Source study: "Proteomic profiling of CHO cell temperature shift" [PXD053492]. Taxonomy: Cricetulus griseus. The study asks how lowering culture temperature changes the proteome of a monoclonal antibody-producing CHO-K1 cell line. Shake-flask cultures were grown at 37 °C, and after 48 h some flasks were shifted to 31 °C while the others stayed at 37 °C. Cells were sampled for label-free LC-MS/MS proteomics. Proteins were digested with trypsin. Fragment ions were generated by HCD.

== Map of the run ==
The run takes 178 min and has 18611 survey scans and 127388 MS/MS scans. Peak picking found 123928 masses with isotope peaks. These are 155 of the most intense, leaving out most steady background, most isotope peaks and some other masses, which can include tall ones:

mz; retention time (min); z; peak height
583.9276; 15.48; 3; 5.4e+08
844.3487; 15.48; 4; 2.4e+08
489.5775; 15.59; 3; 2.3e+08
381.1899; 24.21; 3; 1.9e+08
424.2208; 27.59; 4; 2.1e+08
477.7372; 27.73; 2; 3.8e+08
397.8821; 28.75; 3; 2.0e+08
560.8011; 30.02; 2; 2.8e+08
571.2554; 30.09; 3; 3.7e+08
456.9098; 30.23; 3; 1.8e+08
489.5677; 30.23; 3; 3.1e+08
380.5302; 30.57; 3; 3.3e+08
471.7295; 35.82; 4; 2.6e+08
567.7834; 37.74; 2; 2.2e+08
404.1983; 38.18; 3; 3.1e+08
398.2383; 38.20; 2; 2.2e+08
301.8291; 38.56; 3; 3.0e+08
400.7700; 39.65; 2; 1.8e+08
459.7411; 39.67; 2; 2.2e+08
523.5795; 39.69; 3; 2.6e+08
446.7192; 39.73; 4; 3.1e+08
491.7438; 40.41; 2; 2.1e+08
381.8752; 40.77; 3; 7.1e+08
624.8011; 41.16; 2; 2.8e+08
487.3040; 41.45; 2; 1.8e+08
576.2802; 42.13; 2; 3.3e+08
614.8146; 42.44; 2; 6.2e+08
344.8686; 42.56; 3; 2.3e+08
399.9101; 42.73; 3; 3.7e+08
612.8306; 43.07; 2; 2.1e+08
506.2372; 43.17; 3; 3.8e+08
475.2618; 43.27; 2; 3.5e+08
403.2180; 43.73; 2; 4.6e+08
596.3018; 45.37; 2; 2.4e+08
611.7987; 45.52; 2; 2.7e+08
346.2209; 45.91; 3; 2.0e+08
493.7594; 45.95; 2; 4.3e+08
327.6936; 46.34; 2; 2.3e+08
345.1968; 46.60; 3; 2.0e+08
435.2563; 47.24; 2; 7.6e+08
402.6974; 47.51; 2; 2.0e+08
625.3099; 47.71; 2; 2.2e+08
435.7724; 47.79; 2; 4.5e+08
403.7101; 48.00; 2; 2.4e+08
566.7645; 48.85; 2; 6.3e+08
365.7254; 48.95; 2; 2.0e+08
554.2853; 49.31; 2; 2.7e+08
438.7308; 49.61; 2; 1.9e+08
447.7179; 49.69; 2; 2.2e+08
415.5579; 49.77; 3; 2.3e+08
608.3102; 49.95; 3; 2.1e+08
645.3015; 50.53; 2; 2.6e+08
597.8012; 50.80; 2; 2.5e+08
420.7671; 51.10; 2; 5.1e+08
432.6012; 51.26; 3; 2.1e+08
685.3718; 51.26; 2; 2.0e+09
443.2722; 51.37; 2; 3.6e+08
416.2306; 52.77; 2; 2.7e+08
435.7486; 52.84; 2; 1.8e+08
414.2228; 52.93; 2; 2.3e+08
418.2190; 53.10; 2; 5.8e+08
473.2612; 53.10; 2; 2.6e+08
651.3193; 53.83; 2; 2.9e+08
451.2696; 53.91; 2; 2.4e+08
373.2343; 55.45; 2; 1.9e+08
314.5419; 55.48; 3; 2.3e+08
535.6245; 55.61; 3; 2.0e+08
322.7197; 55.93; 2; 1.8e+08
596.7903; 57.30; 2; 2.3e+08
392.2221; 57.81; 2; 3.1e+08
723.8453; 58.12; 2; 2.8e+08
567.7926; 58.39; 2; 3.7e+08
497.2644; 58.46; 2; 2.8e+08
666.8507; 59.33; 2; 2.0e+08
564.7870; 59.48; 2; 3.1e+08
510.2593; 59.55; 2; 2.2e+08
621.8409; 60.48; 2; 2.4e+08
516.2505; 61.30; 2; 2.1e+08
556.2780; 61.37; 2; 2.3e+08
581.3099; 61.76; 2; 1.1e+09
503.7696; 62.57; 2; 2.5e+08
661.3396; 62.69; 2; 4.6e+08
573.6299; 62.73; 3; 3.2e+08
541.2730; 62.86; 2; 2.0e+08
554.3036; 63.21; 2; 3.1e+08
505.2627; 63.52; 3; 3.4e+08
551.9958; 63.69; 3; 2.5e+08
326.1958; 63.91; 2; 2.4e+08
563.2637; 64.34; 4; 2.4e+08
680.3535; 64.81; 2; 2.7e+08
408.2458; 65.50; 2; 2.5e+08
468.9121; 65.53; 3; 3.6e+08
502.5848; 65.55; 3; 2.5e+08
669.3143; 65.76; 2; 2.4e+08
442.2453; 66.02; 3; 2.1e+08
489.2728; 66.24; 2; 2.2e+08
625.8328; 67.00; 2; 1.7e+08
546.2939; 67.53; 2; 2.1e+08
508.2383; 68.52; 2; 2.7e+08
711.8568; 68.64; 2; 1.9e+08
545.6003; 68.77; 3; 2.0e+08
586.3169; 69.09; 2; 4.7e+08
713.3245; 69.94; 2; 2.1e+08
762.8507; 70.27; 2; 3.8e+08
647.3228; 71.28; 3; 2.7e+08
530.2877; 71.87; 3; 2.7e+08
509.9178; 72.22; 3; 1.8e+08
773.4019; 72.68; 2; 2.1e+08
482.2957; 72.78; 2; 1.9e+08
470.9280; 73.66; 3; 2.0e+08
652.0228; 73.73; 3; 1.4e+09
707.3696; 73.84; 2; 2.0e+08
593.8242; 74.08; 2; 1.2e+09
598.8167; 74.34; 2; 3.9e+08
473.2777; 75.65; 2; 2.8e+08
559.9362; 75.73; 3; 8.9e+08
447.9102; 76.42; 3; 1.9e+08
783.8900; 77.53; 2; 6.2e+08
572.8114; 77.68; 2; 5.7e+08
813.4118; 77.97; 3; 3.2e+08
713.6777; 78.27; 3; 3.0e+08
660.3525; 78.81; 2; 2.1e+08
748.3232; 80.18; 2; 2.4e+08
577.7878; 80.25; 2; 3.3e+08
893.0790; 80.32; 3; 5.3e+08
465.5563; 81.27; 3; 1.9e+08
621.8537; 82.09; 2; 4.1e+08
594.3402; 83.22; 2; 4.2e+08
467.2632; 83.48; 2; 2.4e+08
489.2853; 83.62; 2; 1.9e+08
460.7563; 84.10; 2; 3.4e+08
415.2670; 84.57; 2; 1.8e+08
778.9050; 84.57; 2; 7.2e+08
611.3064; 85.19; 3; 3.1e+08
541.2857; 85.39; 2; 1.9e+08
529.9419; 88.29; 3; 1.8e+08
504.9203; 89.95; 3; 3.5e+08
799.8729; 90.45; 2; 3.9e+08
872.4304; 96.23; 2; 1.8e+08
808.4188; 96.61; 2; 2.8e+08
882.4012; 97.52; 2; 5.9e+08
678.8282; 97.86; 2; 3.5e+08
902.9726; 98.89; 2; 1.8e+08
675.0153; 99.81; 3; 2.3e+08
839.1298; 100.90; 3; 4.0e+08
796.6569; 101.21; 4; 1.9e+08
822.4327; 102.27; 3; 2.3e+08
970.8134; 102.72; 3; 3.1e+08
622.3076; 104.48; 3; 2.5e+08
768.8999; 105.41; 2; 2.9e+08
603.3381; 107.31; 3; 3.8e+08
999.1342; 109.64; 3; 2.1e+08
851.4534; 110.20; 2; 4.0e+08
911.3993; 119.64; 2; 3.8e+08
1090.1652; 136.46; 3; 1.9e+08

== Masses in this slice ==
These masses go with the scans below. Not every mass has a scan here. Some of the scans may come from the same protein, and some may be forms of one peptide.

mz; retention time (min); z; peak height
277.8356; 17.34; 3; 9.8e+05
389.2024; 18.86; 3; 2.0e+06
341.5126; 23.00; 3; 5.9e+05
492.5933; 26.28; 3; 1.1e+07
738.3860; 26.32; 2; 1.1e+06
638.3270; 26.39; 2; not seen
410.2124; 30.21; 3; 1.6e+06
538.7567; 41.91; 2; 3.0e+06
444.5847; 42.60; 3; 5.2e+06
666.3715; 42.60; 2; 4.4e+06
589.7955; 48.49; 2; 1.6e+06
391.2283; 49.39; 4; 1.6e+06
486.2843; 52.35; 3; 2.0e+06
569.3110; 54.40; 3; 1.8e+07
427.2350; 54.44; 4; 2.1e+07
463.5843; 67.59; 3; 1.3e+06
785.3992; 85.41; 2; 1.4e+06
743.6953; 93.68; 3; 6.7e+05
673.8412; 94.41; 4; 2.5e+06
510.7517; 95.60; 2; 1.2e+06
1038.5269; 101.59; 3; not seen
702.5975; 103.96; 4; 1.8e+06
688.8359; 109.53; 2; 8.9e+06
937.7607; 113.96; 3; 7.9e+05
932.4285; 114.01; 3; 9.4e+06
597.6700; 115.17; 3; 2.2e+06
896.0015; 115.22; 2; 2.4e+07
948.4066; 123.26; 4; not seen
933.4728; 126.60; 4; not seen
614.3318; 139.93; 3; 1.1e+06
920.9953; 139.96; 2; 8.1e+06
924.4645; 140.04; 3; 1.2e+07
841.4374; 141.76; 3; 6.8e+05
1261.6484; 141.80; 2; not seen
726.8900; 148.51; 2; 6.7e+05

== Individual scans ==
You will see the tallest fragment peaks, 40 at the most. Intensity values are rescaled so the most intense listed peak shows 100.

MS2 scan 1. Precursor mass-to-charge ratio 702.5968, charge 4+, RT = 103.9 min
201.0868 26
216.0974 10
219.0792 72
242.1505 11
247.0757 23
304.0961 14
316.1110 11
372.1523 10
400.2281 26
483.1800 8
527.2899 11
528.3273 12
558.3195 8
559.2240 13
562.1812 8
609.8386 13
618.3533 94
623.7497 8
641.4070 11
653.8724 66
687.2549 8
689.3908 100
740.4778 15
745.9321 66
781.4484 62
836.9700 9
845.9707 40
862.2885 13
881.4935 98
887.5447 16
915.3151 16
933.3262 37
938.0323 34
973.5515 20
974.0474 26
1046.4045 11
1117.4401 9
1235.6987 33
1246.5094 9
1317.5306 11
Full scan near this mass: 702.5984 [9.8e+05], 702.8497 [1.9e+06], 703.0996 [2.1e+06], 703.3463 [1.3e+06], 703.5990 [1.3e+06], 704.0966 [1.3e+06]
Peptide call: DMGEEGDQAIAEALAAPNHFVLKPQR
Probability: 0.99
Source protein: Glutathione synthetase (Gss, G3HAP7)
Annotation: 201.0868 (internal AE), 219.0792 (a2), 247.0757 (b2), 304.0961 (b3), 316.1110 (internal GEE), 372.1523 (internal GDQA), 400.2281 (y3), 528.3273 (y4), 562.1812 (b5), 609.8386 (y10-NH3²⁺), 618.3533 (y10²⁺), 641.4070 (y5), 653.8724 (y11²⁺), 689.3908 (y12²⁺), 740.4778 (y6), 745.9321 (y13²⁺), 781.4484 (y14²⁺), 836.9700 (y15-H2O²⁺), 845.9707 (y15²⁺), 862.2885 (b8), 881.4935 (y16²⁺), 887.5447 (y7), 915.3151 (b9-H2O), 933.3262 (b9), 938.0323 (y17²⁺), 973.5515 (y18²⁺), 974.0474 (y18²⁺ iso1), 1046.4045 (b10), 1117.4401 (b11), 1235.6987 (y10), 1317.5306 (b13)

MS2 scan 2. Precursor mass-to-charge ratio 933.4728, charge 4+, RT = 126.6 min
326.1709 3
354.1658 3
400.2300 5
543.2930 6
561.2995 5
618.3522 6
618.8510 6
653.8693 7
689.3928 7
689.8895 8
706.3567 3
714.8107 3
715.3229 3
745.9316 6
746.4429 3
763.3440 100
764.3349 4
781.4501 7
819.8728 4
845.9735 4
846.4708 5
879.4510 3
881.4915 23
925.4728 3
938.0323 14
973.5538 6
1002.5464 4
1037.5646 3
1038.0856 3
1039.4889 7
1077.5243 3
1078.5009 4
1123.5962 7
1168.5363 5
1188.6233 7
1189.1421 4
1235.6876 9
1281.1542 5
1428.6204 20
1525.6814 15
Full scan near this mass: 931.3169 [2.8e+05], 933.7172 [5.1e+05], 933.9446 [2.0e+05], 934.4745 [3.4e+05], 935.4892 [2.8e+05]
Relative to scan 1, this peptide measures about 923.50 Da heavier. Recurring here: that scan's y11²⁺, y12²⁺, y13²⁺, y14²⁺, y15²⁺, y16²⁺, y17²⁺ and y18²⁺.
Peptide call: ATFAGLYSLDMGEEGDQAIAEALAAPNHFVLKPQR
Probability: 0.90
Source protein: Glutathione synthetase (Gss, G3HAP7)
Annotation: 400.2300 (y3), 543.2930 (b6-H2O), 561.2995 (b6), 618.3522 (y10²⁺), 618.8510 (y10²⁺ iso1), 653.8693 (y11²⁺), 689.3928 (y12²⁺), 689.8895 (y12²⁺ iso1), 706.3567 (b7-H2O), 745.9316 (y13²⁺), 781.4501 (y14²⁺), 845.9735 (y15²⁺), 846.4708 (y15²⁺ iso1), 881.4915 (y16²⁺), 938.0323 (y17²⁺), 973.5538 (y18²⁺), 1037.5646 (y19²⁺), 1039.4889 (b10), 1123.5962 (y21²⁺), 1235.6876 (y10), 1281.1542 (y24²⁺)

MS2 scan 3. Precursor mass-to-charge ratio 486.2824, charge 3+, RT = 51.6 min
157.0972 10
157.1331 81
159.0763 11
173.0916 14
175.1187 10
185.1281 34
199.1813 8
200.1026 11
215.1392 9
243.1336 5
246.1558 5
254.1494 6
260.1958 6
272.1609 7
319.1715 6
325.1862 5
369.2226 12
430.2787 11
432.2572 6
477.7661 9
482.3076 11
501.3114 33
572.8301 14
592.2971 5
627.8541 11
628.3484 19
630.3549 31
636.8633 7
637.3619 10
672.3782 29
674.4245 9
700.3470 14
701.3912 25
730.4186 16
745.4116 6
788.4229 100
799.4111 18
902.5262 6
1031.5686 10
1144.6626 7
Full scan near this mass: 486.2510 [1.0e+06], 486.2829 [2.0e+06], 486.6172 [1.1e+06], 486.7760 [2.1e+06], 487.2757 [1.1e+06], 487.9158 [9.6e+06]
Peptide call: IAQLEEVKQASIK
Probability: 0.99
Source protein: ATP synthase subunit b (Atp5pb, A0A8C2M2B3)
Annotation: 157.1331 (a2), 185.1281 (b2), 254.1494 (internal ASI-H2O), 260.1958 (y2), 272.1609 (internal ASI), 572.8301 (y10²⁺), 627.8541 (y11-H2O²⁺), 628.3484 (y11-NH3²⁺), 636.8633 (y11²⁺), 637.3619 (y11²⁺ iso1), 672.3782 (y12²⁺), 674.4245 (y6), 902.5262 (y8), 1031.5686 (y9), 1144.6626 (y10)

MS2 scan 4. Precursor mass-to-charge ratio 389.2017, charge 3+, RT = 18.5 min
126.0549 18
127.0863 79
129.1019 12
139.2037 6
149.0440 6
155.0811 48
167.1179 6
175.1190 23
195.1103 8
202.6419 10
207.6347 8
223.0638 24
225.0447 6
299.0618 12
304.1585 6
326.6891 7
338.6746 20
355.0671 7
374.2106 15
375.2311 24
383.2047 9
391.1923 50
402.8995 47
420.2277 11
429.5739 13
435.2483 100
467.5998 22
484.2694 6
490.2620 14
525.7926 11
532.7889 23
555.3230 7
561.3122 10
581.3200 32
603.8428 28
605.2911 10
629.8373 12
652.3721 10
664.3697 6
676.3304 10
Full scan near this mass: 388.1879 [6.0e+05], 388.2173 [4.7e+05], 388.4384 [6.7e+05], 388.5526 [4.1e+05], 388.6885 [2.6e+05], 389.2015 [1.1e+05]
Peptide call: RKFEDVSER
Probability: 0.99
Source protein: Glutathione synthetase (Gss, G3HAP7)
Annotation: 175.1190 (y1), 207.6347 (b3-H2O²⁺), 304.1585 (y2), 338.6746 (b5²⁺), 383.2047 (prec-H2O³⁺), 391.1923 (y3), 490.2620 (y4), 561.3122 (b4), 605.2911 (y5), 676.3304 (b5)

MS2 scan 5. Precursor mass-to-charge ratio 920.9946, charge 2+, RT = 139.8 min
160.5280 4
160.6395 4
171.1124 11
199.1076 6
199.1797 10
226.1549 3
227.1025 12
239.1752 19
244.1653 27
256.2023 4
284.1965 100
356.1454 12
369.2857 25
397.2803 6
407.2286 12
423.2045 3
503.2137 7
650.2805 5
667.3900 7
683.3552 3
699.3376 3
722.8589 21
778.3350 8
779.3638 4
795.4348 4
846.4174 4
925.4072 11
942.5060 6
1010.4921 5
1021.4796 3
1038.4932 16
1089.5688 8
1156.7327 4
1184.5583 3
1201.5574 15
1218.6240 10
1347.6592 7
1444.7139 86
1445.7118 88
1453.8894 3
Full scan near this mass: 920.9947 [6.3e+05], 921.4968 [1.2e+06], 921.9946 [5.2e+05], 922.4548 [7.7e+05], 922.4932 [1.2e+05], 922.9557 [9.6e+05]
Peptide call: LGLIPEEFFQFLYPK
Probability: 0.99
Source protein: ATP synthase subunit b (Atp5pb, A0A8C2M2B3)
Annotation: 171.1124 (b2), 199.1076 (internal PE-CO), 226.1549 (y2-H2O), 227.1025 (internal PE), 244.1653 (y2), 256.2023 (a3), 284.1965 (b3), 356.1454 (internal PEE), 369.2857 (a4), 397.2803 (b4), 407.2286 (y3), 423.2045 (internal FFQ), 503.2137 (internal PEEF), 650.2805 (internal PEEFF), 722.8589 (y11²⁺), 778.3350 (internal PEEFFQ), 795.4348 (y6), 942.5060 (y7), 1089.5688 (y8), 1218.6240 (y9), 1347.6592 (y10), 1444.7139 (y11), 1445.7118 (y11 iso1)

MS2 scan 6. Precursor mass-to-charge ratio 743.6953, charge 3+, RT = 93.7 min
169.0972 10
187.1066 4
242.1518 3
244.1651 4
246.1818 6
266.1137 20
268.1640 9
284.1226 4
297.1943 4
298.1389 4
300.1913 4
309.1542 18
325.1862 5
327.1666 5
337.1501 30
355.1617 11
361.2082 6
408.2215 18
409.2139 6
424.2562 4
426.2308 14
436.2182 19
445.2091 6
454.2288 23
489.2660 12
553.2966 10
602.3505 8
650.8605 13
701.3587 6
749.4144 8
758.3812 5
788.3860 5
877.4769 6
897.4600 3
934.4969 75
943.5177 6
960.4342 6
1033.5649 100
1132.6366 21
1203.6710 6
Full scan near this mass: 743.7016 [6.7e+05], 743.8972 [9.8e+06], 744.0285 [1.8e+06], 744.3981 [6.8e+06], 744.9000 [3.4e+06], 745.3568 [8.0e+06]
Peptide call: IQALGLGEDWSVDSGPSAGGGQK
Probability: 0.60
Source protein: Procollagen-lysine,2-oxoglutarate 5-dioxygenase 1 (Plod1, A0A9J7GPM7), if the peptide is right
Annotation: 242.1518 (b2), 701.3587 (y8), 758.3812 (y9), 897.4600 (b9), 960.4342 (y11)

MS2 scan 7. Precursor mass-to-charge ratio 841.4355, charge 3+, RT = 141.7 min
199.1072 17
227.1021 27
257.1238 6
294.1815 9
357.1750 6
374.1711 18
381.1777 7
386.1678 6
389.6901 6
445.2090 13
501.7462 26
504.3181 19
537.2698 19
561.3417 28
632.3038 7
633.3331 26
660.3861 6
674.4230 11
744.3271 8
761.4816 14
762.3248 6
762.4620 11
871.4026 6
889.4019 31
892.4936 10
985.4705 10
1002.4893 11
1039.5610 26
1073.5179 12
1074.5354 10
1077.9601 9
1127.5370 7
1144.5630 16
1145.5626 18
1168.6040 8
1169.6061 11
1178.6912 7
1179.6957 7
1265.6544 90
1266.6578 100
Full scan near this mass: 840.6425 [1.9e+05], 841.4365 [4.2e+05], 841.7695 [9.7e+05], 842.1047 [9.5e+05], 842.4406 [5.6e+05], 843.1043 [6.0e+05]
Peptide call: QDIFQEQLAAIPEFMSLGPLFK
Probability: 0.99
Source protein: Coatomer subunit gamma (A0A8C2MVK5)
Annotation: 199.1072 (internal PE-CO), 227.1021 (internal PE), 294.1815 (y2), 357.1750 (b3), 374.1711 (internal PEF), 386.1678 (internal QEQ), 504.3181 (y4), 561.3417 (y5), 632.3038 (b5), 633.3331 (y11²⁺), 674.4230 (y6), 744.3271 (b6-NH3), 871.4026 (b7-H2O), 889.4019 (b7), 892.4936 (y8), 985.4705 (b8-NH3), 1002.4893 (b8), 1039.5610 (y9), 1073.5179 (b9), 1127.5370 (b10-NH3), 1144.5630 (b10), 1145.5626 (b10 iso1), 1168.6040 (y10), 1169.6061 (y10 iso1), 1265.6544 (y11), 1266.6578 (y11 iso1)

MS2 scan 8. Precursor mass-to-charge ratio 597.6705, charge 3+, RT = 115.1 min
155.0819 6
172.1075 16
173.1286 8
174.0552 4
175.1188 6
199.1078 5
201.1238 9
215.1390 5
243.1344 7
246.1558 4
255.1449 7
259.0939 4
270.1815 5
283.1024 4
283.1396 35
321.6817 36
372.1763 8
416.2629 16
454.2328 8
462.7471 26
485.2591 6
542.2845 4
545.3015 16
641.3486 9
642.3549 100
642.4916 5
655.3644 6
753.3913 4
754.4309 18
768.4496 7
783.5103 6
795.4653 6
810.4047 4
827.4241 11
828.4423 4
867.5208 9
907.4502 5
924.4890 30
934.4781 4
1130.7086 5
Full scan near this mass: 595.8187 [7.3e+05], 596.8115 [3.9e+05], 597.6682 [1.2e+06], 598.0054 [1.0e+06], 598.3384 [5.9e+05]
Peptide call: VGLLEELLPGQPEAVAR
Probability: 0.99
Source protein: Glutathione synthetase (Gss, G3HAP7)
Annotation: 155.0819 (internal PG), 175.1188 (y1), 215.1390 (internal LE-CO), 243.1344 (internal LE), 246.1558 (y2), 259.0939 (internal EE), 270.1815 (b3), 283.1396 (internal PGQ), 321.6817 (y6²⁺), 372.1763 (internal LEE), 416.2629 (y4), 454.2328 (y9-NH3²⁺), 462.7471 (y9²⁺), 485.2591 (internal LLEE), 545.3015 (y5), 641.3486 (b6), 642.3549 (y6), 753.3913 (y7-NH3), 754.4309 (b7), 810.4047 (y8-NH3), 867.5208 (b8), 907.4502 (y9-NH3), 924.4890 (y9)

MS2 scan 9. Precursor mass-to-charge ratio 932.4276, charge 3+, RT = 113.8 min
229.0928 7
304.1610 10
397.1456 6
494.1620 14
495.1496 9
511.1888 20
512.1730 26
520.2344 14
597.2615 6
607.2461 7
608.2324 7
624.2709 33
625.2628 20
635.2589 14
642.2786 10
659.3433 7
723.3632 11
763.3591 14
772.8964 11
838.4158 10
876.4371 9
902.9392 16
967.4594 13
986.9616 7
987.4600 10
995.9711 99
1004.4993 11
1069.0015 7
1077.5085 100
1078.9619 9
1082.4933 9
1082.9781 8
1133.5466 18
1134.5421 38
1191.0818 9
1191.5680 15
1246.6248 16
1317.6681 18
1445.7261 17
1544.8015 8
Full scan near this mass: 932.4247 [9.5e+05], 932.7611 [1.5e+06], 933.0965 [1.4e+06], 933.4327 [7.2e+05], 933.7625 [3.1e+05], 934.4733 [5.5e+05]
Peptide call: EGGGNNLYGEEMVQALEQLKDSEER
Probability: 0.99
Source protein: Glutathione synthetase (Gss, G3HAP7)
Annotation: 229.0928 (internal NN), 304.1610 (y2), 397.1456 (b5-H2O), 511.1888 (b6-H2O), 512.1730 (b6-NH3), 520.2344 (y4), 624.2709 (b7-H2O), 625.2628 (b7-NH3), 635.2589 (y5), 642.2786 (b7), 659.3433 (y11²⁺), 723.3632 (y12²⁺), 763.3591 (y6), 772.8964 (y13²⁺), 838.4158 (y14²⁺), 876.4371 (y7), 902.9392 (y15²⁺), 967.4594 (y16²⁺), 986.9616 (y17-H2O²⁺), 987.4600 (y8-NH3), 995.9711 (y17²⁺), 1004.4993 (y8), 1069.0015 (y18-NH3²⁺), 1077.5085 (y18²⁺), 1133.5466 (y9), 1191.0818 (y20²⁺), 1246.6248 (y10), 1317.6681 (y11), 1445.7261 (y12), 1544.8015 (y13)

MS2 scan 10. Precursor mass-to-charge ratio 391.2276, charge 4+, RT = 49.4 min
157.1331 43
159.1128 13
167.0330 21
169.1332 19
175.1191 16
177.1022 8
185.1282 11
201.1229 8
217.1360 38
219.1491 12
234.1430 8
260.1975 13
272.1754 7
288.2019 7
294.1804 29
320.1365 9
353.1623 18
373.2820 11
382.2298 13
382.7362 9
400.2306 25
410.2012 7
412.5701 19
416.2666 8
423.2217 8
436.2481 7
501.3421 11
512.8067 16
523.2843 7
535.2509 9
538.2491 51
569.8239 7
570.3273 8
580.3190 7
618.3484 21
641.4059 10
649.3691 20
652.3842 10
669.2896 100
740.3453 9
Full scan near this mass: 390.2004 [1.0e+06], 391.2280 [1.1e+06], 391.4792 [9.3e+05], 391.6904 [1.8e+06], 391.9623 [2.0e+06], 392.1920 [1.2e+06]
Against scan 1, this peptide measures about 1245.48 Da lighter. Shared peaks include that scan's y3, y5 and y10²⁺.
Peptide call: ALAAPNHFVLKPQR
Probability: 0.99
Source protein: Glutathione synthetase (Gss, G3HAP7)
Annotation: 157.1331 (a2), 175.1191 (y1), 185.1282 (b2), 400.2306 (y3), 412.5701 (y10³⁺), 436.2481 (y11³⁺), 512.8067 (y8²⁺), 569.8239 (y9²⁺), 570.3273 (y9²⁺ iso1), 618.3484 (y10²⁺), 641.4059 (y5)

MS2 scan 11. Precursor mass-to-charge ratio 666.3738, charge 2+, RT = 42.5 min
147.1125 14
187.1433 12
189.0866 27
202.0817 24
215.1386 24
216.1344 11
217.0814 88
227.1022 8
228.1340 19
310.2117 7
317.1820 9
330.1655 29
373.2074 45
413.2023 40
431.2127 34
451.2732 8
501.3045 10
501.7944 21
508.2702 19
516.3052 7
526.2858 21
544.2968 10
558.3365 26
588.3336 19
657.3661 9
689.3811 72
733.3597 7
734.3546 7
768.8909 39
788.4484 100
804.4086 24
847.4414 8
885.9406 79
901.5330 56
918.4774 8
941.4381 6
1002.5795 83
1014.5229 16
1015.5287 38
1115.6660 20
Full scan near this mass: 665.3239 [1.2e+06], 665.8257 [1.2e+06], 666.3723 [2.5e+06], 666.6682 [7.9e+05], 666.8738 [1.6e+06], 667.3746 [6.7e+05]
Peptide call: SEITLVTSKPEK
Probability: 0.99
Source protein: Coatomer subunit gamma (A0A8C2MVK5)
Annotation: 147.1125 (y1), 187.1433 (internal IT-CO), 189.0866 (a2), 215.1386 (internal IT), 216.1344 (internal SK), 217.0814 (b2), 227.1022 (internal PE), 317.1820 (internal TSK), 330.1655 (b3), 373.2074 (y3), 413.2023 (b4-H2O), 431.2127 (b4), 451.2732 (y8²⁺), 501.3045 (y4), 501.7944 (y9²⁺), 516.3052 (a5), 526.2858 (b5-H2O), 544.2968 (b5), 558.3365 (y10²⁺), 588.3336 (y5), 657.3661 (prec-H2O²⁺), 689.3811 (y6), 788.4484 (y7), 901.5330 (y8), 1002.5795 (y9), 1115.6660 (y10)

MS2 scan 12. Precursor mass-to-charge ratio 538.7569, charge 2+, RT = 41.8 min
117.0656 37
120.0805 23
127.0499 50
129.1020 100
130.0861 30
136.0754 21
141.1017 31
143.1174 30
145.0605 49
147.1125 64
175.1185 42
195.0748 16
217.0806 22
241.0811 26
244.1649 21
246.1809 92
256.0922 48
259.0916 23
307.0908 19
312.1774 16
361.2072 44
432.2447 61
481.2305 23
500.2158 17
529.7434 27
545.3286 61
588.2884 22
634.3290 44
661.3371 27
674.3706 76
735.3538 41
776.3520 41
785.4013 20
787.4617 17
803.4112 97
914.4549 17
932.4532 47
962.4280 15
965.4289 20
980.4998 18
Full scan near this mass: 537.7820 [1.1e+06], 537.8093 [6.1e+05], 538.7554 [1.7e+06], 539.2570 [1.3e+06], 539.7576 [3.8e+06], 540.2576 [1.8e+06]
Peptide call: GSEEELADVK
Probability: 0.99
Source protein: DnaJ homolog subfamily C member 9 (Dnajc9, A0A8C2LBF6)
Annotation: 117.0656 (a2), 127.0499 (b2-H2O), 129.1020 (y1-H2O), 130.0861 (y1-NH3), 145.0605 (b2), 147.1125 (y1), 217.0806 (internal SE), 241.0811 (internal EE-H2O), 246.1809 (y2), 256.0922 (b3-H2O), 259.0916 (internal EE), 361.2072 (y3), 432.2447 (y4), 545.3286 (y5), 674.3706 (y6), 785.4013 (y7-H2O), 803.4112 (y7), 932.4532 (y8)

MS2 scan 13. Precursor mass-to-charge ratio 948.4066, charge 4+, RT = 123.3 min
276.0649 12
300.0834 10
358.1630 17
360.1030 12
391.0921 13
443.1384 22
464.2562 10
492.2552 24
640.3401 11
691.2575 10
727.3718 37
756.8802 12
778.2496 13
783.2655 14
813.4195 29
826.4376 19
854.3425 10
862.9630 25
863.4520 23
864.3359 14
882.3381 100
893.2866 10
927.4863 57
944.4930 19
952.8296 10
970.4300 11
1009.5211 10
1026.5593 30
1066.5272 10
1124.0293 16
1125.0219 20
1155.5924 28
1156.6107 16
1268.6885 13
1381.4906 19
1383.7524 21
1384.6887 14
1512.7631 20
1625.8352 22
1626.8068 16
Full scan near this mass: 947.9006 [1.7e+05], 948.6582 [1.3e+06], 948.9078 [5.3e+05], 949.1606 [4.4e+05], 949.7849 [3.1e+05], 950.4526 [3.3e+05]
Peptide call: DC[Carbamidomethyl]DPHTGVPDDDGYDDEYVLEDLEVTVSDHIQK
Probability: 0.99
Source protein: Coatomer subunit gamma (A0A8C2MVK5)
Annotation: 276.0649 (b2), 358.1630 (internal LED), 360.1030 (internal DDE), 391.0921 (b3), 443.1384 (internal PDDD), 464.2562 (y8²⁺), 492.2552 (internal PHTGV), 640.3401 (y5), 691.2575 (b13²⁺), 727.3718 (y6), 756.8802 (y13²⁺), 783.2655 (b7), 813.4195 (y14²⁺), 826.4376 (y7), 854.3425 (a8), 862.9630 (y15²⁺), 864.3359 (b8-H2O), 882.3381 (b8), 927.4863 (y8), 944.4930 (y16²⁺), 970.4300 (y25³⁺), 1009.5211 (y9-NH3), 1026.5593 (y9), 1066.5272 (y18²⁺), 1124.0293 (y19²⁺), 1155.5924 (y10), 1268.6885 (y11), 1381.4906 (b13), 1512.7631 (y13), 1625.8352 (y14)

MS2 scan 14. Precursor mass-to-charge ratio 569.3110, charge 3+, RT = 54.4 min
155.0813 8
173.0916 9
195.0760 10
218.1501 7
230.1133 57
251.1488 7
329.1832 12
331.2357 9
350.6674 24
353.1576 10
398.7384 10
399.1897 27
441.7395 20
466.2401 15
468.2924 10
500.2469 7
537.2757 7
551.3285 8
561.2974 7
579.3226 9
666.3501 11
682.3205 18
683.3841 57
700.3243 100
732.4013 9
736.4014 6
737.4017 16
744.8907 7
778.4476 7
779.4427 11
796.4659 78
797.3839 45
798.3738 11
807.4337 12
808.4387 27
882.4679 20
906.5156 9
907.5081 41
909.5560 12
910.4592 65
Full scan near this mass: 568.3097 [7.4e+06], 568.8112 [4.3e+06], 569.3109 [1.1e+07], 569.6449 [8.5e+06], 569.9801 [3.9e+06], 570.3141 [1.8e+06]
Peptide call: AELRDDPIINTHLAK
Probability: 0.99
Source protein: 26S proteasome non-ATPase regulatory subunit 11 (Psmd11, A0A8C2M5J1)
Annotation: 173.0916 (a2), 218.1501 (y2), 251.1488 (internal HL), 329.1832 (internal INT), 331.2357 (y3), 350.6674 (b6²⁺), 353.1576 (internal NTH), 398.7384 (y7²⁺), 399.1897 (b7²⁺), 466.2401 (internal INTH), 468.2924 (y4), 500.2469 (internal LRDD), 551.3285 (y5-H2O), 666.3501 (y6-NH3), 682.3205 (b6-H2O), 683.3841 (y6), 700.3243 (b6), 744.8907 (b13²⁺), 778.4476 (y7-H2O), 779.4427 (y7-NH3), 796.4659 (y7), 797.3839 (b7), 882.4679 (a8), 909.5560 (y8), 910.4592 (b8)

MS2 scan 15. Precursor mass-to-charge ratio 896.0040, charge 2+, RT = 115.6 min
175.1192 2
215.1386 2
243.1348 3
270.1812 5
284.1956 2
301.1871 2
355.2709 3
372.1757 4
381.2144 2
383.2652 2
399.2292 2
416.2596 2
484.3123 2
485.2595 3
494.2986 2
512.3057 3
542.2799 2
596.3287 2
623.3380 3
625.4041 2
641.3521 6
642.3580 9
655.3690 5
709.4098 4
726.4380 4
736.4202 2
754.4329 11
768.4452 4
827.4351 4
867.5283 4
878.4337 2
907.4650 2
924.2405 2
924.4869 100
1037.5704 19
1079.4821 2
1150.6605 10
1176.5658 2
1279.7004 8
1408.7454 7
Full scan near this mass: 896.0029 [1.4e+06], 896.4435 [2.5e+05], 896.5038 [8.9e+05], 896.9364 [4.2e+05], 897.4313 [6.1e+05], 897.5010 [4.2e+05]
Same neutral mass as scan 8, in a different charge state and at about the same time. Shared peaks include scan 8's b3, b6, b7, b8, y1, y4, y6 and y9.
Peptide call: VGLLEELLPGQPEAVAR
Probability: 0.99
Source protein: Glutathione synthetase (Gss, G3HAP7)
Annotation: 175.1192 (y1), 215.1386 (internal LE-CO), 243.1348 (internal LE), 270.1812 (b3), 284.1956 (internal GLL), 355.2709 (a4), 372.1757 (internal LEE), 383.2652 (b4), 399.2292 (y4-NH3), 416.2596 (y4), 484.3123 (a5), 485.2595 (internal LLEE), 494.2986 (b5-H2O), 512.3057 (b5), 623.3380 (b6-H2O), 641.3521 (b6), 642.3580 (y6), 726.4380 (a7), 736.4202 (b7-H2O), 754.4329 (b7), 827.4351 (y8), 867.5283 (b8), 907.4650 (y9-NH3), 924.4869 (y9), 1037.5704 (y10), 1150.6605 (y11), 1279.7004 (y12), 1408.7454 (y13)

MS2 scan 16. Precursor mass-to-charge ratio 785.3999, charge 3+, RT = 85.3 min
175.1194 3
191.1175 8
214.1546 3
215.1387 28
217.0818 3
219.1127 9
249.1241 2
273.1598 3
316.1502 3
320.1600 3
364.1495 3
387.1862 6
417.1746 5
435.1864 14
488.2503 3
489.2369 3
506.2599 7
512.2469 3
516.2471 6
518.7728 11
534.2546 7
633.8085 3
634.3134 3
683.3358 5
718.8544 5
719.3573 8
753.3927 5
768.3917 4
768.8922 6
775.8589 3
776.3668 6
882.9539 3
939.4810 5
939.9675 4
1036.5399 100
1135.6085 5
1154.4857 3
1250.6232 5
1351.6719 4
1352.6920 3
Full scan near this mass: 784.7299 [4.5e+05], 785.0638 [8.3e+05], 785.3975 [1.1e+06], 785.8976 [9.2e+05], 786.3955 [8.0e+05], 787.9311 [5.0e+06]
Peptide call: TKATEHADGGVAAGVAVLDNPYPV at M+2
Probability: 0.90
Source protein: Glutathione synthetase (Gss, G3HAP7)
Annotation: 215.1387 (y2), 534.2546 (b11²⁺), 633.8085 (b14²⁺), 634.3134 (b14²⁺ iso1), 683.3358 (b15²⁺), 718.8544 (b16²⁺), 719.3573 (b16²⁺ iso1), 768.3917 (b17²⁺), 768.8922 (b17²⁺ iso1), 939.4810 (b20²⁺)

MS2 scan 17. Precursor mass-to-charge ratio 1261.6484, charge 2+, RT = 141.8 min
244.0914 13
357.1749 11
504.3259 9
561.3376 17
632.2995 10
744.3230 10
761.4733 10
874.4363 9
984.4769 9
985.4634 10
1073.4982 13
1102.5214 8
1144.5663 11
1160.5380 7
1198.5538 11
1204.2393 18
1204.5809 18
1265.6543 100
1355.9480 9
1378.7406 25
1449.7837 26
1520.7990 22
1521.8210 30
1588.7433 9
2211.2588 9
Same neutral mass as scan 7, at another charge and at about the same time. Recurring here: scan 7's b3, b5, b10, y5 and y11.
Peptide call: QDIFQEQLAAIPEFMSLGPLFK
Probability: 0.90
Source protein: Coatomer subunit gamma (A0A8C2MVK5)
Annotation: 244.0914 (b2), 357.1749 (b3), 561.3376 (y5), 632.2995 (b5), 744.3230 (b6-NH3), 984.4769 (b8-H2O), 985.4634 (b8-NH3), 1144.5663 (b10), 1265.6543 (y11), 1378.7406 (y12), 1449.7837 (y13), 1520.7990 (y14)

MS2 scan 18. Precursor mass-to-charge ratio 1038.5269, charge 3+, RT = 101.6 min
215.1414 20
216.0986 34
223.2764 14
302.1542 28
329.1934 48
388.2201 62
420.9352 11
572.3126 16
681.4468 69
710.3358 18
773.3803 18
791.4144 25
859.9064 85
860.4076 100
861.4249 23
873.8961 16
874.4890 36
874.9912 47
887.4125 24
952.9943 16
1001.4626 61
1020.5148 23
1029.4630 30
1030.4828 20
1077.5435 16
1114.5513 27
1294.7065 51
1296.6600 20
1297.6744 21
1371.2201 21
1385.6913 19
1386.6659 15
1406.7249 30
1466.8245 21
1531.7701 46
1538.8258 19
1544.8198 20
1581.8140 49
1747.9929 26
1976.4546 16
Peptide call: MAVAAQEGN[Deamidated]AHPLGALPVGTLINNVESEPGR
Probability: 0.40
Other possibilities: MAVAAQEGNAHPLGALPVGTLINNVESEPGR at M+1 (confidence 0.25); MAVAAQ[Deamidated]EGNAHPLGALPVGTLINNVESEPGR (confidence 0.20)
Source protein: Large ribosomal subunit protein uL2m (H671_1g1515, A0A061ILV1)
Annotation for the leading candidate: 302.1542 (b3), 329.1934 (y3), 710.3358 (b15²⁺), 773.3803 (y7), 791.4144 (y15²⁺), 887.4125 (y8), 1001.4626 (y9), 1114.5513 (y10), 1371.2201 (y27²⁺), 1385.6913 (y13), 1406.7249 (y28²⁺), 1581.8140 (y15)

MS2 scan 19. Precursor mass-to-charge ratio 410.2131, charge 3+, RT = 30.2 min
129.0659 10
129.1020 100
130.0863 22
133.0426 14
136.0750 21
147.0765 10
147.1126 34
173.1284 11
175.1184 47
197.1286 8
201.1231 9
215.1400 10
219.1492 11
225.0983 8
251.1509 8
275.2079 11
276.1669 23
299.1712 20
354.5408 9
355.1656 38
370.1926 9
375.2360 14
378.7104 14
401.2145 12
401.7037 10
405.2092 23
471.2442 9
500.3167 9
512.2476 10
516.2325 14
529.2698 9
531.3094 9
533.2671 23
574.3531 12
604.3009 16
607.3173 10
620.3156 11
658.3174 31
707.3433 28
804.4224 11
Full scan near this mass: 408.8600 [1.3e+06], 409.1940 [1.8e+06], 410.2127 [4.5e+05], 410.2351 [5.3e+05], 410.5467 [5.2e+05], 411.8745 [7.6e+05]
Peptide call: SSLHSLAQETR
Probability: 0.99
Source protein: Centrosomal protein 43 (Cep43, A0A9J7K3Q0)
Annotation: 147.0765 (a2), 175.1184 (y1), 276.1669 (y2), 405.2092 (y3), 471.2442 (y8²⁺), 512.2476 (b5), 533.2671 (y4), 604.3009 (y5), 607.3173 (b6-H2O), 804.4224 (y7)

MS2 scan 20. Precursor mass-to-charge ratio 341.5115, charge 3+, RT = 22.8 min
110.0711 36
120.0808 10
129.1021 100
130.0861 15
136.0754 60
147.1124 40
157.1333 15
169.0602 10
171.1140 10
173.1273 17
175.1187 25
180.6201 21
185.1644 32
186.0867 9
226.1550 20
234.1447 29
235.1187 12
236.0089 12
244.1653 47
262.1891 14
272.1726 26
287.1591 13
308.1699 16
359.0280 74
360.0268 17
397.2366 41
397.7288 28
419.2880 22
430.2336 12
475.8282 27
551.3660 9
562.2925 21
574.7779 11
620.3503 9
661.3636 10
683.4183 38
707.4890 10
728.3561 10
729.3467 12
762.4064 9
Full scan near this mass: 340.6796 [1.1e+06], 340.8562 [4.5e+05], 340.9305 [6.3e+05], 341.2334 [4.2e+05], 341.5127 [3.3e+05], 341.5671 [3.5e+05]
Peptide call: YPTVSDGKR
Probability: 0.99
Source protein: Procollagen-lysine,2-oxoglutarate 5-dioxygenase 1 (Plod1, A0A9J7GPM7)
Annotation: 136.0754 (Imm-Y), 175.1187 (y1), 180.6201 (y3²⁺), 287.1591 (y8³⁺), 430.2336 (y8²⁺), 562.2925 (y5), 661.3636 (y6), 762.4064 (y7)

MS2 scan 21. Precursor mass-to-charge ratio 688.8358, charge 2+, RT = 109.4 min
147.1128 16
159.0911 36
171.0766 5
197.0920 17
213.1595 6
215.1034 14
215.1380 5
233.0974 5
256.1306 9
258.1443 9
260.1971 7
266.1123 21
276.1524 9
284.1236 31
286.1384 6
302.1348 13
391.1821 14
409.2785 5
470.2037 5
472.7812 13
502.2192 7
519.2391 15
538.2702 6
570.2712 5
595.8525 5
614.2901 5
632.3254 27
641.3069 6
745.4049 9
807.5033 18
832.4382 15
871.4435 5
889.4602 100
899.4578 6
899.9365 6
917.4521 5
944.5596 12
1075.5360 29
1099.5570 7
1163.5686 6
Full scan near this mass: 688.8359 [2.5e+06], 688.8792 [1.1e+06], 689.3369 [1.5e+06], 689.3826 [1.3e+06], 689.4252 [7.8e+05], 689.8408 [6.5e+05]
Peptide call: [Acetyl]-ATSWGSILQDEK
Probability: 0.99
Source protein: Glutathione synthetase (Gss, G3HAP7)
Annotation: 147.1128 (y1), 159.0911 (Imm-W), 197.0920 (b2-H2O), 215.1034 (b2), 258.1443 (y2-H2O), 276.1524 (y2), 284.1236 (b3-H2O), 302.1348 (b3), 391.1821 (y3), 470.2037 (b4-H2O), 502.2192 (y4-NH3), 519.2391 (y4), 538.2702 (y9²⁺), 632.3254 (y5), 745.4049 (y6), 832.4382 (y7), 871.4435 (y8-H2O), 889.4602 (y8), 1075.5360 (y9)
Probably mixed in: ADVFHAYLSLLK (2+), giving 260.1971 (y2), 286.1384 (b3), 641.3069 (b6), 917.4521 (b8), 944.5596 (y8)

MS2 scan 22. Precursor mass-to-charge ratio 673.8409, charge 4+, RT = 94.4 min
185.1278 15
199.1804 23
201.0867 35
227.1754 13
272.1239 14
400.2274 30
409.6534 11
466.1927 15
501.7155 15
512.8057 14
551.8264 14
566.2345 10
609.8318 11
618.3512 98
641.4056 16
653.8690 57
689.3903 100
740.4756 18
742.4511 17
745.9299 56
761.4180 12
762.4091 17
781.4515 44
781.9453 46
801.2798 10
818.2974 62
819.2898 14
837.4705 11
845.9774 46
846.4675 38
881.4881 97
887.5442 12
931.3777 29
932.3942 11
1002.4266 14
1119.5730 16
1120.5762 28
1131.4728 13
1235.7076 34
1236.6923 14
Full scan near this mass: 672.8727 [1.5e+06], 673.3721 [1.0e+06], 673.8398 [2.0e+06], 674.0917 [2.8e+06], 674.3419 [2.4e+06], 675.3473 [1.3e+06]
Relative to scan 1, this peptide measures about 115.02 Da lighter. The peaks in common include scan 1's y10, y10²⁺, y11²⁺, y12²⁺, y13²⁺, y14²⁺, y15²⁺ and y16²⁺. Shifted by that mass: that scan's b9 to 818.2974 (b8 here), b10 to 931.3777 (b9 here), b11 to 1002.4266 (b10 here).
Peptide call: MGEEGDQAIAEALAAPNHFVLKPQR
Probability: 0.99
Source protein: Glutathione synthetase (Gss, G3HAP7)
Annotation: 185.1278 (internal AI), 201.0867 (internal AE), 272.1239 (internal AEA), 400.2274 (y3), 512.8057 (y8²⁺), 609.8318 (y10-NH3²⁺), 618.3512 (y10²⁺), 641.4056 (y5), 653.8690 (y11²⁺), 689.3903 (y12²⁺), 740.4756 (y6), 745.9299 (y13²⁺), 781.4515 (y14²⁺), 801.2798 (b8-NH3), 818.2974 (b8), 837.4705 (y15-NH3²⁺), 845.9774 (y15²⁺), 881.4881 (y16²⁺), 887.5442 (y7), 931.3777 (b9), 1002.4266 (b10), 1131.4728 (b11), 1235.7076 (y10)

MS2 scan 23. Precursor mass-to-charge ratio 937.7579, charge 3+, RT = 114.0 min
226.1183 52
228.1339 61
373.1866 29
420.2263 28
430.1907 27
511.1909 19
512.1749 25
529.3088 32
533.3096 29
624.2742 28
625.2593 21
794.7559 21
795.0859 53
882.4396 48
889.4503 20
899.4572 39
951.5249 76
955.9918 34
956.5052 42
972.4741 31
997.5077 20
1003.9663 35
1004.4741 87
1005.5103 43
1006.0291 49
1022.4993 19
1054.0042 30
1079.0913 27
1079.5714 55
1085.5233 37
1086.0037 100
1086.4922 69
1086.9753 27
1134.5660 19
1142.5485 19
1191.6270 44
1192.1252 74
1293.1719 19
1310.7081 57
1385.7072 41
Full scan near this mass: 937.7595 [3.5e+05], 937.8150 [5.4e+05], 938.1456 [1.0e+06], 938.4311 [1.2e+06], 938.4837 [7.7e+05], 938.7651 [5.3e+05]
Peptide call: EGGGNNLYGEEM[Oxidation]VQALEQLKDSEER
Probability: 0.60
Source protein: Glutathione synthetase (Gss, G3HAP7), if the peptide is right
Annotation: 511.1909 (b6-H2O), 512.1749 (b6-NH3), 624.2742 (b7-H2O), 625.2593 (b7-NH3), 1003.9663 (y17²⁺), 1085.5233 (y18²⁺)
Probably mixed in: LNSDPQFVLAQNVGTTHDLLDIC[Carbamidomethyl]LK (3+), giving 228.1339 (b2), 420.2263 (y3), 430.1907 (b4), 533.3096 (y4), 1385.7072 (y12)

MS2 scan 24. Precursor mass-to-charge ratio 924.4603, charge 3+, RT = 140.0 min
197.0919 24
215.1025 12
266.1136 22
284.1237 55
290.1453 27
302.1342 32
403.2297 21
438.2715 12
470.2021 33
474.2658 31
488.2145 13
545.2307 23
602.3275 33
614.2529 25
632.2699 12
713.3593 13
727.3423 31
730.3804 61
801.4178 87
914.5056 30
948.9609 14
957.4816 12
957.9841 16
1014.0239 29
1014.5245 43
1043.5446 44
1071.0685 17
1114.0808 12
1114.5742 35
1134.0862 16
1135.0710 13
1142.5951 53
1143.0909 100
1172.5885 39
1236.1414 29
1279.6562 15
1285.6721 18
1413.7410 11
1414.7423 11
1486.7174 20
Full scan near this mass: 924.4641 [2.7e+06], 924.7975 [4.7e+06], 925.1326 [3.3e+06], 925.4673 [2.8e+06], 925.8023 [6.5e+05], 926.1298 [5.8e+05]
Peptide call: [Acetyl]-ATSWGSILQDEKQLEELAQQAIDR
Probability: 0.99
Source protein: Glutathione synthetase (Gss, G3HAP7)
Annotation: 197.0919 (b2-H2O), 215.1025 (b2), 284.1237 (b3-H2O), 290.1453 (y2), 302.1342 (b3), 403.2297 (y3), 470.2021 (b4-H2O), 474.2658 (y4), 488.2145 (b4), 545.2307 (b5), 602.3275 (y5), 614.2529 (b6-H2O), 632.2699 (b6), 713.3593 (y6-NH3), 727.3423 (b7-H2O), 730.3804 (y6), 801.4178 (y7), 914.5056 (y8), 948.9609 (y16-NH3²⁺), 957.4816 (y16²⁺), 957.9841 (y16²⁺ iso1), 1014.0239 (y17²⁺), 1014.5245 (y17²⁺ iso1), 1043.5446 (y9), 1114.0808 (y19²⁺), 1134.0862 (y20-NH3²⁺), 1142.5951 (y20²⁺), 1143.0909 (y20²⁺ iso1), 1172.5885 (y10), 1285.6721 (y11), 1413.7410 (y12), 1414.7423 (y12 iso1), 1486.7174 (b13)

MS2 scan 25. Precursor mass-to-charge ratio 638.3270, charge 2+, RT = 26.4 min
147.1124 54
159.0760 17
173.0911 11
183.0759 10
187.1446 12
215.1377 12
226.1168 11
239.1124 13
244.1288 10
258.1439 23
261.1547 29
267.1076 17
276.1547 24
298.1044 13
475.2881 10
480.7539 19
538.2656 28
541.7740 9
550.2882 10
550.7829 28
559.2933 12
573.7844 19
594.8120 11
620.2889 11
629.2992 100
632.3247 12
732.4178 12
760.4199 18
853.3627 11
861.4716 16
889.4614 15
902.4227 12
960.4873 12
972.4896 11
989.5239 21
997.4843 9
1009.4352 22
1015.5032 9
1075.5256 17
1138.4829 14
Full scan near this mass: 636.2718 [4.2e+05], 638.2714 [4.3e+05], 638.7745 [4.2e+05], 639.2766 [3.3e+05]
Peptide call: SAQQEKETINK
Probability: 0.99
Source protein: ATP synthase subunit b (Atp5pb, A0A8C2M2B3)
Annotation: 147.1124 (y1), 159.0760 (b2), 244.1288 (y2-NH3), 261.1547 (y2), 475.2881 (y4), 550.2882 (y9-H2O²⁺), 550.7829 (y9-NH3²⁺), 559.2933 (y9²⁺), 594.8120 (y10²⁺), 732.4178 (y6), 861.4716 (y7), 902.4227 (b8), 972.4896 (y8-NH3), 989.5239 (y8), 997.4843 (b9-H2O), 1015.5032 (b9)

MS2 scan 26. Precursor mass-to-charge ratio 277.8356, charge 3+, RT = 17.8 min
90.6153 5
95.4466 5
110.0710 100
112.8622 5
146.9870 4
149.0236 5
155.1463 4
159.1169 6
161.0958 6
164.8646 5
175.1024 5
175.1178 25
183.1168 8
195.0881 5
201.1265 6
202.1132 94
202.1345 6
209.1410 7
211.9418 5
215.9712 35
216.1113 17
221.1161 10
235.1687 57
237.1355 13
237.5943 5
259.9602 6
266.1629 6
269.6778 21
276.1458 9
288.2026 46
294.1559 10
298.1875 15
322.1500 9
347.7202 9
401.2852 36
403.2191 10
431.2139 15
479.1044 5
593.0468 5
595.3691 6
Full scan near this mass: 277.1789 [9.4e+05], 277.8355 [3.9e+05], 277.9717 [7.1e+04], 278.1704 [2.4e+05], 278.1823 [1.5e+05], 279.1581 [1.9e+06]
Peptide call: HVGHLLR
Probability: 0.99
Source protein: Glutathione synthetase (Gss, G3HAP7)
Annotation: 110.0710 (Imm-H), 175.1178 (y1), 195.0881 (internal GH), 209.1410 (a2), 216.1113 (b4²⁺), 237.1355 (b2), 266.1629 (a3), 269.6778 (y4²⁺), 276.1458 (b3-H2O), 288.2026 (y2), 294.1559 (b3), 298.1875 (y5²⁺), 347.7202 (y6²⁺), 401.2852 (y3), 403.2191 (a4), 431.2139 (b4), 595.3691 (y5)

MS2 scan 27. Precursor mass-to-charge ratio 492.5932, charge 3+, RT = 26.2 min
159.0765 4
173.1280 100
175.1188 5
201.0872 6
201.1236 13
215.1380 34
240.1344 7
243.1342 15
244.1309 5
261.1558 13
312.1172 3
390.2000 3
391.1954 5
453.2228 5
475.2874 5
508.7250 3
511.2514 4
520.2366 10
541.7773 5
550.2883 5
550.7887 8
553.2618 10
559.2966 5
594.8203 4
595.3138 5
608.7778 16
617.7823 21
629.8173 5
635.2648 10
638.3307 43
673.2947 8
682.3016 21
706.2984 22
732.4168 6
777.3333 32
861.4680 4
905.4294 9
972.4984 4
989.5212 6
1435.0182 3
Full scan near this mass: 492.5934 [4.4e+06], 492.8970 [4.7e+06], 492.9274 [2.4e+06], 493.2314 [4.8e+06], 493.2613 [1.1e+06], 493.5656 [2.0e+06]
Compared with scan 25, the neutral mass is about 200.12 Da heavier. The peaks in common include that scan's y2, y4, y7, y8, y9²⁺ and y10²⁺.
Peptide call: SISAQQEKETINK
Probability: 0.99
Source protein: ATP synthase subunit b (Atp5pb, A0A8C2M2B3)
Annotation: 159.0765 (internal SA), 173.1280 (a2), 201.1236 (b2), 215.1380 (internal TI), 244.1309 (y2-NH3), 261.1558 (y2), 475.2874 (y4), 550.2883 (y9-H2O²⁺), 550.7887 (y9-NH3²⁺), 559.2966 (y9²⁺), 594.8203 (y10²⁺), 629.8173 (y11-NH3²⁺), 638.3307 (y11²⁺), 861.4680 (y7), 972.4984 (y8-NH3), 989.5212 (y8)
Probably mixed in: LEEAEKAADESER (3+), giving 175.1188 (y1), 243.1342 (b2), 391.1954 (y3), 520.2366 (y4), 635.2648 (y5), 706.2984 (y6), 777.3333 (y7), 905.4294 (y8)

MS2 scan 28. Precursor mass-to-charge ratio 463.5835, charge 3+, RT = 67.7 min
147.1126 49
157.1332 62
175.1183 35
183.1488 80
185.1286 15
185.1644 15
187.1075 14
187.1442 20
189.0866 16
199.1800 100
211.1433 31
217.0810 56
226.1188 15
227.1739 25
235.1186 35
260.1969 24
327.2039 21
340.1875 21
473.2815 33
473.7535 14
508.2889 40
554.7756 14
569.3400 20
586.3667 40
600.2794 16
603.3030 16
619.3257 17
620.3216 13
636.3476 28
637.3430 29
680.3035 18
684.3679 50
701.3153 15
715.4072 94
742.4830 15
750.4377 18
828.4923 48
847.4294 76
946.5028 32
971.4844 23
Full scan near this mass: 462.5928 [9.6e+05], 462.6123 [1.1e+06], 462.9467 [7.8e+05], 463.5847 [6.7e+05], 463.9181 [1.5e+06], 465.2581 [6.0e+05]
Peptide call: LLTDVYDAHLTK
Probability: 0.99
Source protein: Mitochondrial mRNA pseudouridine synthase TRUB2 isoform X2 (Trub2, A0A8C2N233)
Annotation: 147.1126 (y1), 199.1800 (a2), 227.1739 (b2), 473.7535 (y8²⁺), 569.3400 (y5), 684.3679 (y6), 847.4294 (y7), 946.5028 (y8)

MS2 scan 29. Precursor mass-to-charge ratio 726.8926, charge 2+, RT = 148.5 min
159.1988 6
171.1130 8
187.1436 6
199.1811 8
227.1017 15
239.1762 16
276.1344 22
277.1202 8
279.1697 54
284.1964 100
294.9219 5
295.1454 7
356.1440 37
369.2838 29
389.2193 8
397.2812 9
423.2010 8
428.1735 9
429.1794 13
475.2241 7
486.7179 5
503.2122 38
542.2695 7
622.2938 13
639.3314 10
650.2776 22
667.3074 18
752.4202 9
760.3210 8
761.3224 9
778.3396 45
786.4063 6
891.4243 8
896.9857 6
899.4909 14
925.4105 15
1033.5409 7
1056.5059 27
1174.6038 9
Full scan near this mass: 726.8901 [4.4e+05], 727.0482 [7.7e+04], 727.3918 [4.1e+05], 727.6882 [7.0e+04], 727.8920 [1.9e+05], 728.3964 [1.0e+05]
Relative to scan 5, the neutral mass is about 388.20 Da lighter. Shared peaks include that scan's b2, b3 and b4. Moved by the same mass: scan 5's y11 to 1056.5059 (y8 here).
Peptide call: LGLIPEEFFQFL
Probability: 0.99
Source protein: ATP synthase subunit b (Atp5pb, A0A8C2M2B3)
Annotation: 171.1130 (b2), 279.1697 (y2), 284.1964 (b3), 356.1440 (internal PEE), 369.2838 (a4), 389.2193 (y3-H2O), 397.2812 (b4), 423.2010 (internal FFQ), 503.2122 (internal PEEF), 752.4202 (b7), 778.3396 (internal PEEFFQ), 899.4909 (b8), 1056.5059 (y8), 1174.6038 (b10)

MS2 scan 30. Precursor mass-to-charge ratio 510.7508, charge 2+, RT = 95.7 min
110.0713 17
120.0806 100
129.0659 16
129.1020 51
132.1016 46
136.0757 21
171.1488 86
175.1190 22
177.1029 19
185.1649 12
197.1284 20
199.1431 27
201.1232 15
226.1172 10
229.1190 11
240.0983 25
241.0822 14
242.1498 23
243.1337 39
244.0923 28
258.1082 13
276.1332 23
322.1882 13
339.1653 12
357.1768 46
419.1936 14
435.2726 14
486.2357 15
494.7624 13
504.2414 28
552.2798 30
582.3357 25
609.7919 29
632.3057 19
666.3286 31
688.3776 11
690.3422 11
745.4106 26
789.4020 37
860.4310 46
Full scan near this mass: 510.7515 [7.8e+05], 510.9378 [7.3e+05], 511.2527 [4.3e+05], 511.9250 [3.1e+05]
Against scan 17, this peptide measures about 1501.80 Da lighter. Recurring here: scan 17's b2, b3 and b5.
Peptide call: QDIFQEQL
Probability: 0.99
Source protein: Coatomer subunit gamma (A0A8C2MVK5)
Annotation: 120.0806 (Imm-F), 132.1016 (y1), 242.1498 (y2-H2O), 243.1337 (y2-NH3), 244.0923 (b2), 339.1653 (b3-H2O), 357.1768 (b3), 486.2357 (b4-H2O), 504.2414 (b4), 632.3057 (b5)

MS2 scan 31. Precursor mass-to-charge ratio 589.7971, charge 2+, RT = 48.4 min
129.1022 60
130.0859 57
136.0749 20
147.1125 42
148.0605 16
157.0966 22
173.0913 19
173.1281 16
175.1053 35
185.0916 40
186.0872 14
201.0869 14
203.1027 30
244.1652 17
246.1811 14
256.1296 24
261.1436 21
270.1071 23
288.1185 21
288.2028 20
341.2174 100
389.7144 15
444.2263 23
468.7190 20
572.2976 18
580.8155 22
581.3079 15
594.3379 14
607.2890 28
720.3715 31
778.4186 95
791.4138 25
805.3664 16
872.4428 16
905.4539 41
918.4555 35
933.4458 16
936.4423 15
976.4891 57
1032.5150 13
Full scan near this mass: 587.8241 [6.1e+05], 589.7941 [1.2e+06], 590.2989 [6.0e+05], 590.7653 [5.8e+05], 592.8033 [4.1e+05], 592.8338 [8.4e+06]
Peptide call: TTANAIYCPPK
Probability: 0.99
Source protein: 26S proteasome non-ATPase regulatory subunit 11 (Psmd11, A0A8C2M5J1)
Annotation: 129.1022 (y1-H2O), 130.0859 (y1-NH3), 136.0749 (Imm-Y), 147.1125 (y1), 173.0913 (internal TA), 175.1053 (a2), 185.0916 (b2-H2O), 186.0872 (internal AN), 203.1027 (b2), 244.1652 (y2), 256.1296 (b3-H2O), 341.2174 (y3), 444.2263 (y4), 572.2976 (b6), 607.2890 (y5), 720.3715 (y6), 791.4138 (y7), 905.4539 (y8), 976.4891 (y9)

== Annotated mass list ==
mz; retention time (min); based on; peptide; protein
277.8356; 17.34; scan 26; HVGHLLR; Gss
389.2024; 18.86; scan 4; RKFEDVSER; Gss
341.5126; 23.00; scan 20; YPTVSDGKR; Plod1
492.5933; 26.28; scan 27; SISAQQEKETINK; Atp5pb
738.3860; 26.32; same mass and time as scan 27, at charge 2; SISAQQEKETINK; Atp5pb
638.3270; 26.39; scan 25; SAQQEKETINK; Atp5pb
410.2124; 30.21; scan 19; SSLHSLAQETR; Cep43
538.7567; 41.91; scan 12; GSEEELADVK; Dnajc9
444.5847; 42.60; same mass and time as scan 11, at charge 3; SEITLVTSKPEK; Coatomer subunit gamma (A0A8C2MVK5)
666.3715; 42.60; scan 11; SEITLVTSKPEK; Coatomer subunit gamma (A0A8C2MVK5)
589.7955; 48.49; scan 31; TTANAIYCPPK; Psmd11
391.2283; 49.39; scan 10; ALAAPNHFVLKPQR; Gss
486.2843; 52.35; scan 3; IAQLEEVKQASIK; Atp5pb
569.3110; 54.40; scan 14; AELRDDPIINTHLAK; Psmd11
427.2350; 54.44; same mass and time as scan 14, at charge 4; AELRDDPIINTHLAK; Psmd11
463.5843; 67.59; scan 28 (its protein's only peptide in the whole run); LLTDVYDAHLTK; Trub2 (rests on one peptide)
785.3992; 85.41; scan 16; TKATEHADGGVAAGVAVLDNPYPV at M+2; Gss
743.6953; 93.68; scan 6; IQALGLGEDWSVDSGPSAGGGQK (uncertain); Plod1, if the peptide is right
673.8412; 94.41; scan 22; MGEEGDQAIAEALAAPNHFVLKPQR; Gss
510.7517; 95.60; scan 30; QDIFQEQL; Coatomer subunit gamma (A0A8C2MVK5)
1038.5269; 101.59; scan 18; MAVAAQEGN[Deamidated]AHPLGALPVGTLINNVESEPGR (modification uncertain); Large ribosomal subunit protein uL2m (A0A061ILV1)
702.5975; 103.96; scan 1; DMGEEGDQAIAEALAAPNHFVLKPQR; Gss
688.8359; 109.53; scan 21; [Acetyl]-ATSWGSILQDEK; Gss
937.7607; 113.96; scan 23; EGGGNNLYGEEM[Oxidation]VQALEQLKDSEER (uncertain); Gss, if the peptide is right
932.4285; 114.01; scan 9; EGGGNNLYGEEMVQALEQLKDSEER; Gss
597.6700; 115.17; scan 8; VGLLEELLPGQPEAVAR; Gss
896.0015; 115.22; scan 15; VGLLEELLPGQPEAVAR; Gss
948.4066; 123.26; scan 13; DC[Carbamidomethyl]DPHTGVPDDDGYDDEYVLEDLEVTVSDHIQK; Coatomer subunit gamma (A0A8C2MVK5)
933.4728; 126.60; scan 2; ATFAGLYSLDMGEEGDQAIAEALAAPNHFVLKPQR; Gss
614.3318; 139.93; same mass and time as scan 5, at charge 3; LGLIPEEFFQFLYPK; Atp5pb
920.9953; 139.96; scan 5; LGLIPEEFFQFLYPK; Atp5pb
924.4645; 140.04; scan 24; [Acetyl]-ATSWGSILQDEKQLEELAQQAIDR; Gss
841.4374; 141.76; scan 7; QDIFQEQLAAIPEFMSLGPLFK; Coatomer subunit gamma (A0A8C2MVK5)
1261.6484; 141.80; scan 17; QDIFQEQLAAIPEFMSLGPLFK; Coatomer subunit gamma (A0A8C2MVK5)
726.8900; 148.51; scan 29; LGLIPEEFFQFL; Atp5pb

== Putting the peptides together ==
- Scans 1, 2, 4, 8, 9, 10, 15, 16, 21, 22, 24 and 26: 11 peptides of Glutathione synthetase (Gss, G3HAP7). These scans cover residues 2-25, 237-245, 314-330, 333-392 and 444-474 of its 474 residues. Scan 23 may belong here too.
- Scans 3, 5, 25, 27 and 29: 5 peptides of ATP synthase subunit b (Atp5pb, A0A8C2M2B3). These scans cover residues 57-71, 133-145 and 227-239 of its 257 residues.
- Scans 7, 11, 13, 17 and 30: 4 peptides of Coatomer subunit gamma (A0A8C2MVK5). These scans cover residues 591-602, 608-629 and 731-763 of its 864 residues.
- Scans 14 and 31: 2 peptides of 26S proteasome non-ATPase regulatory subunit 11 (Psmd11, A0A8C2M5J1). These scans cover residues 195-205 and 311-325 of its 422 residues.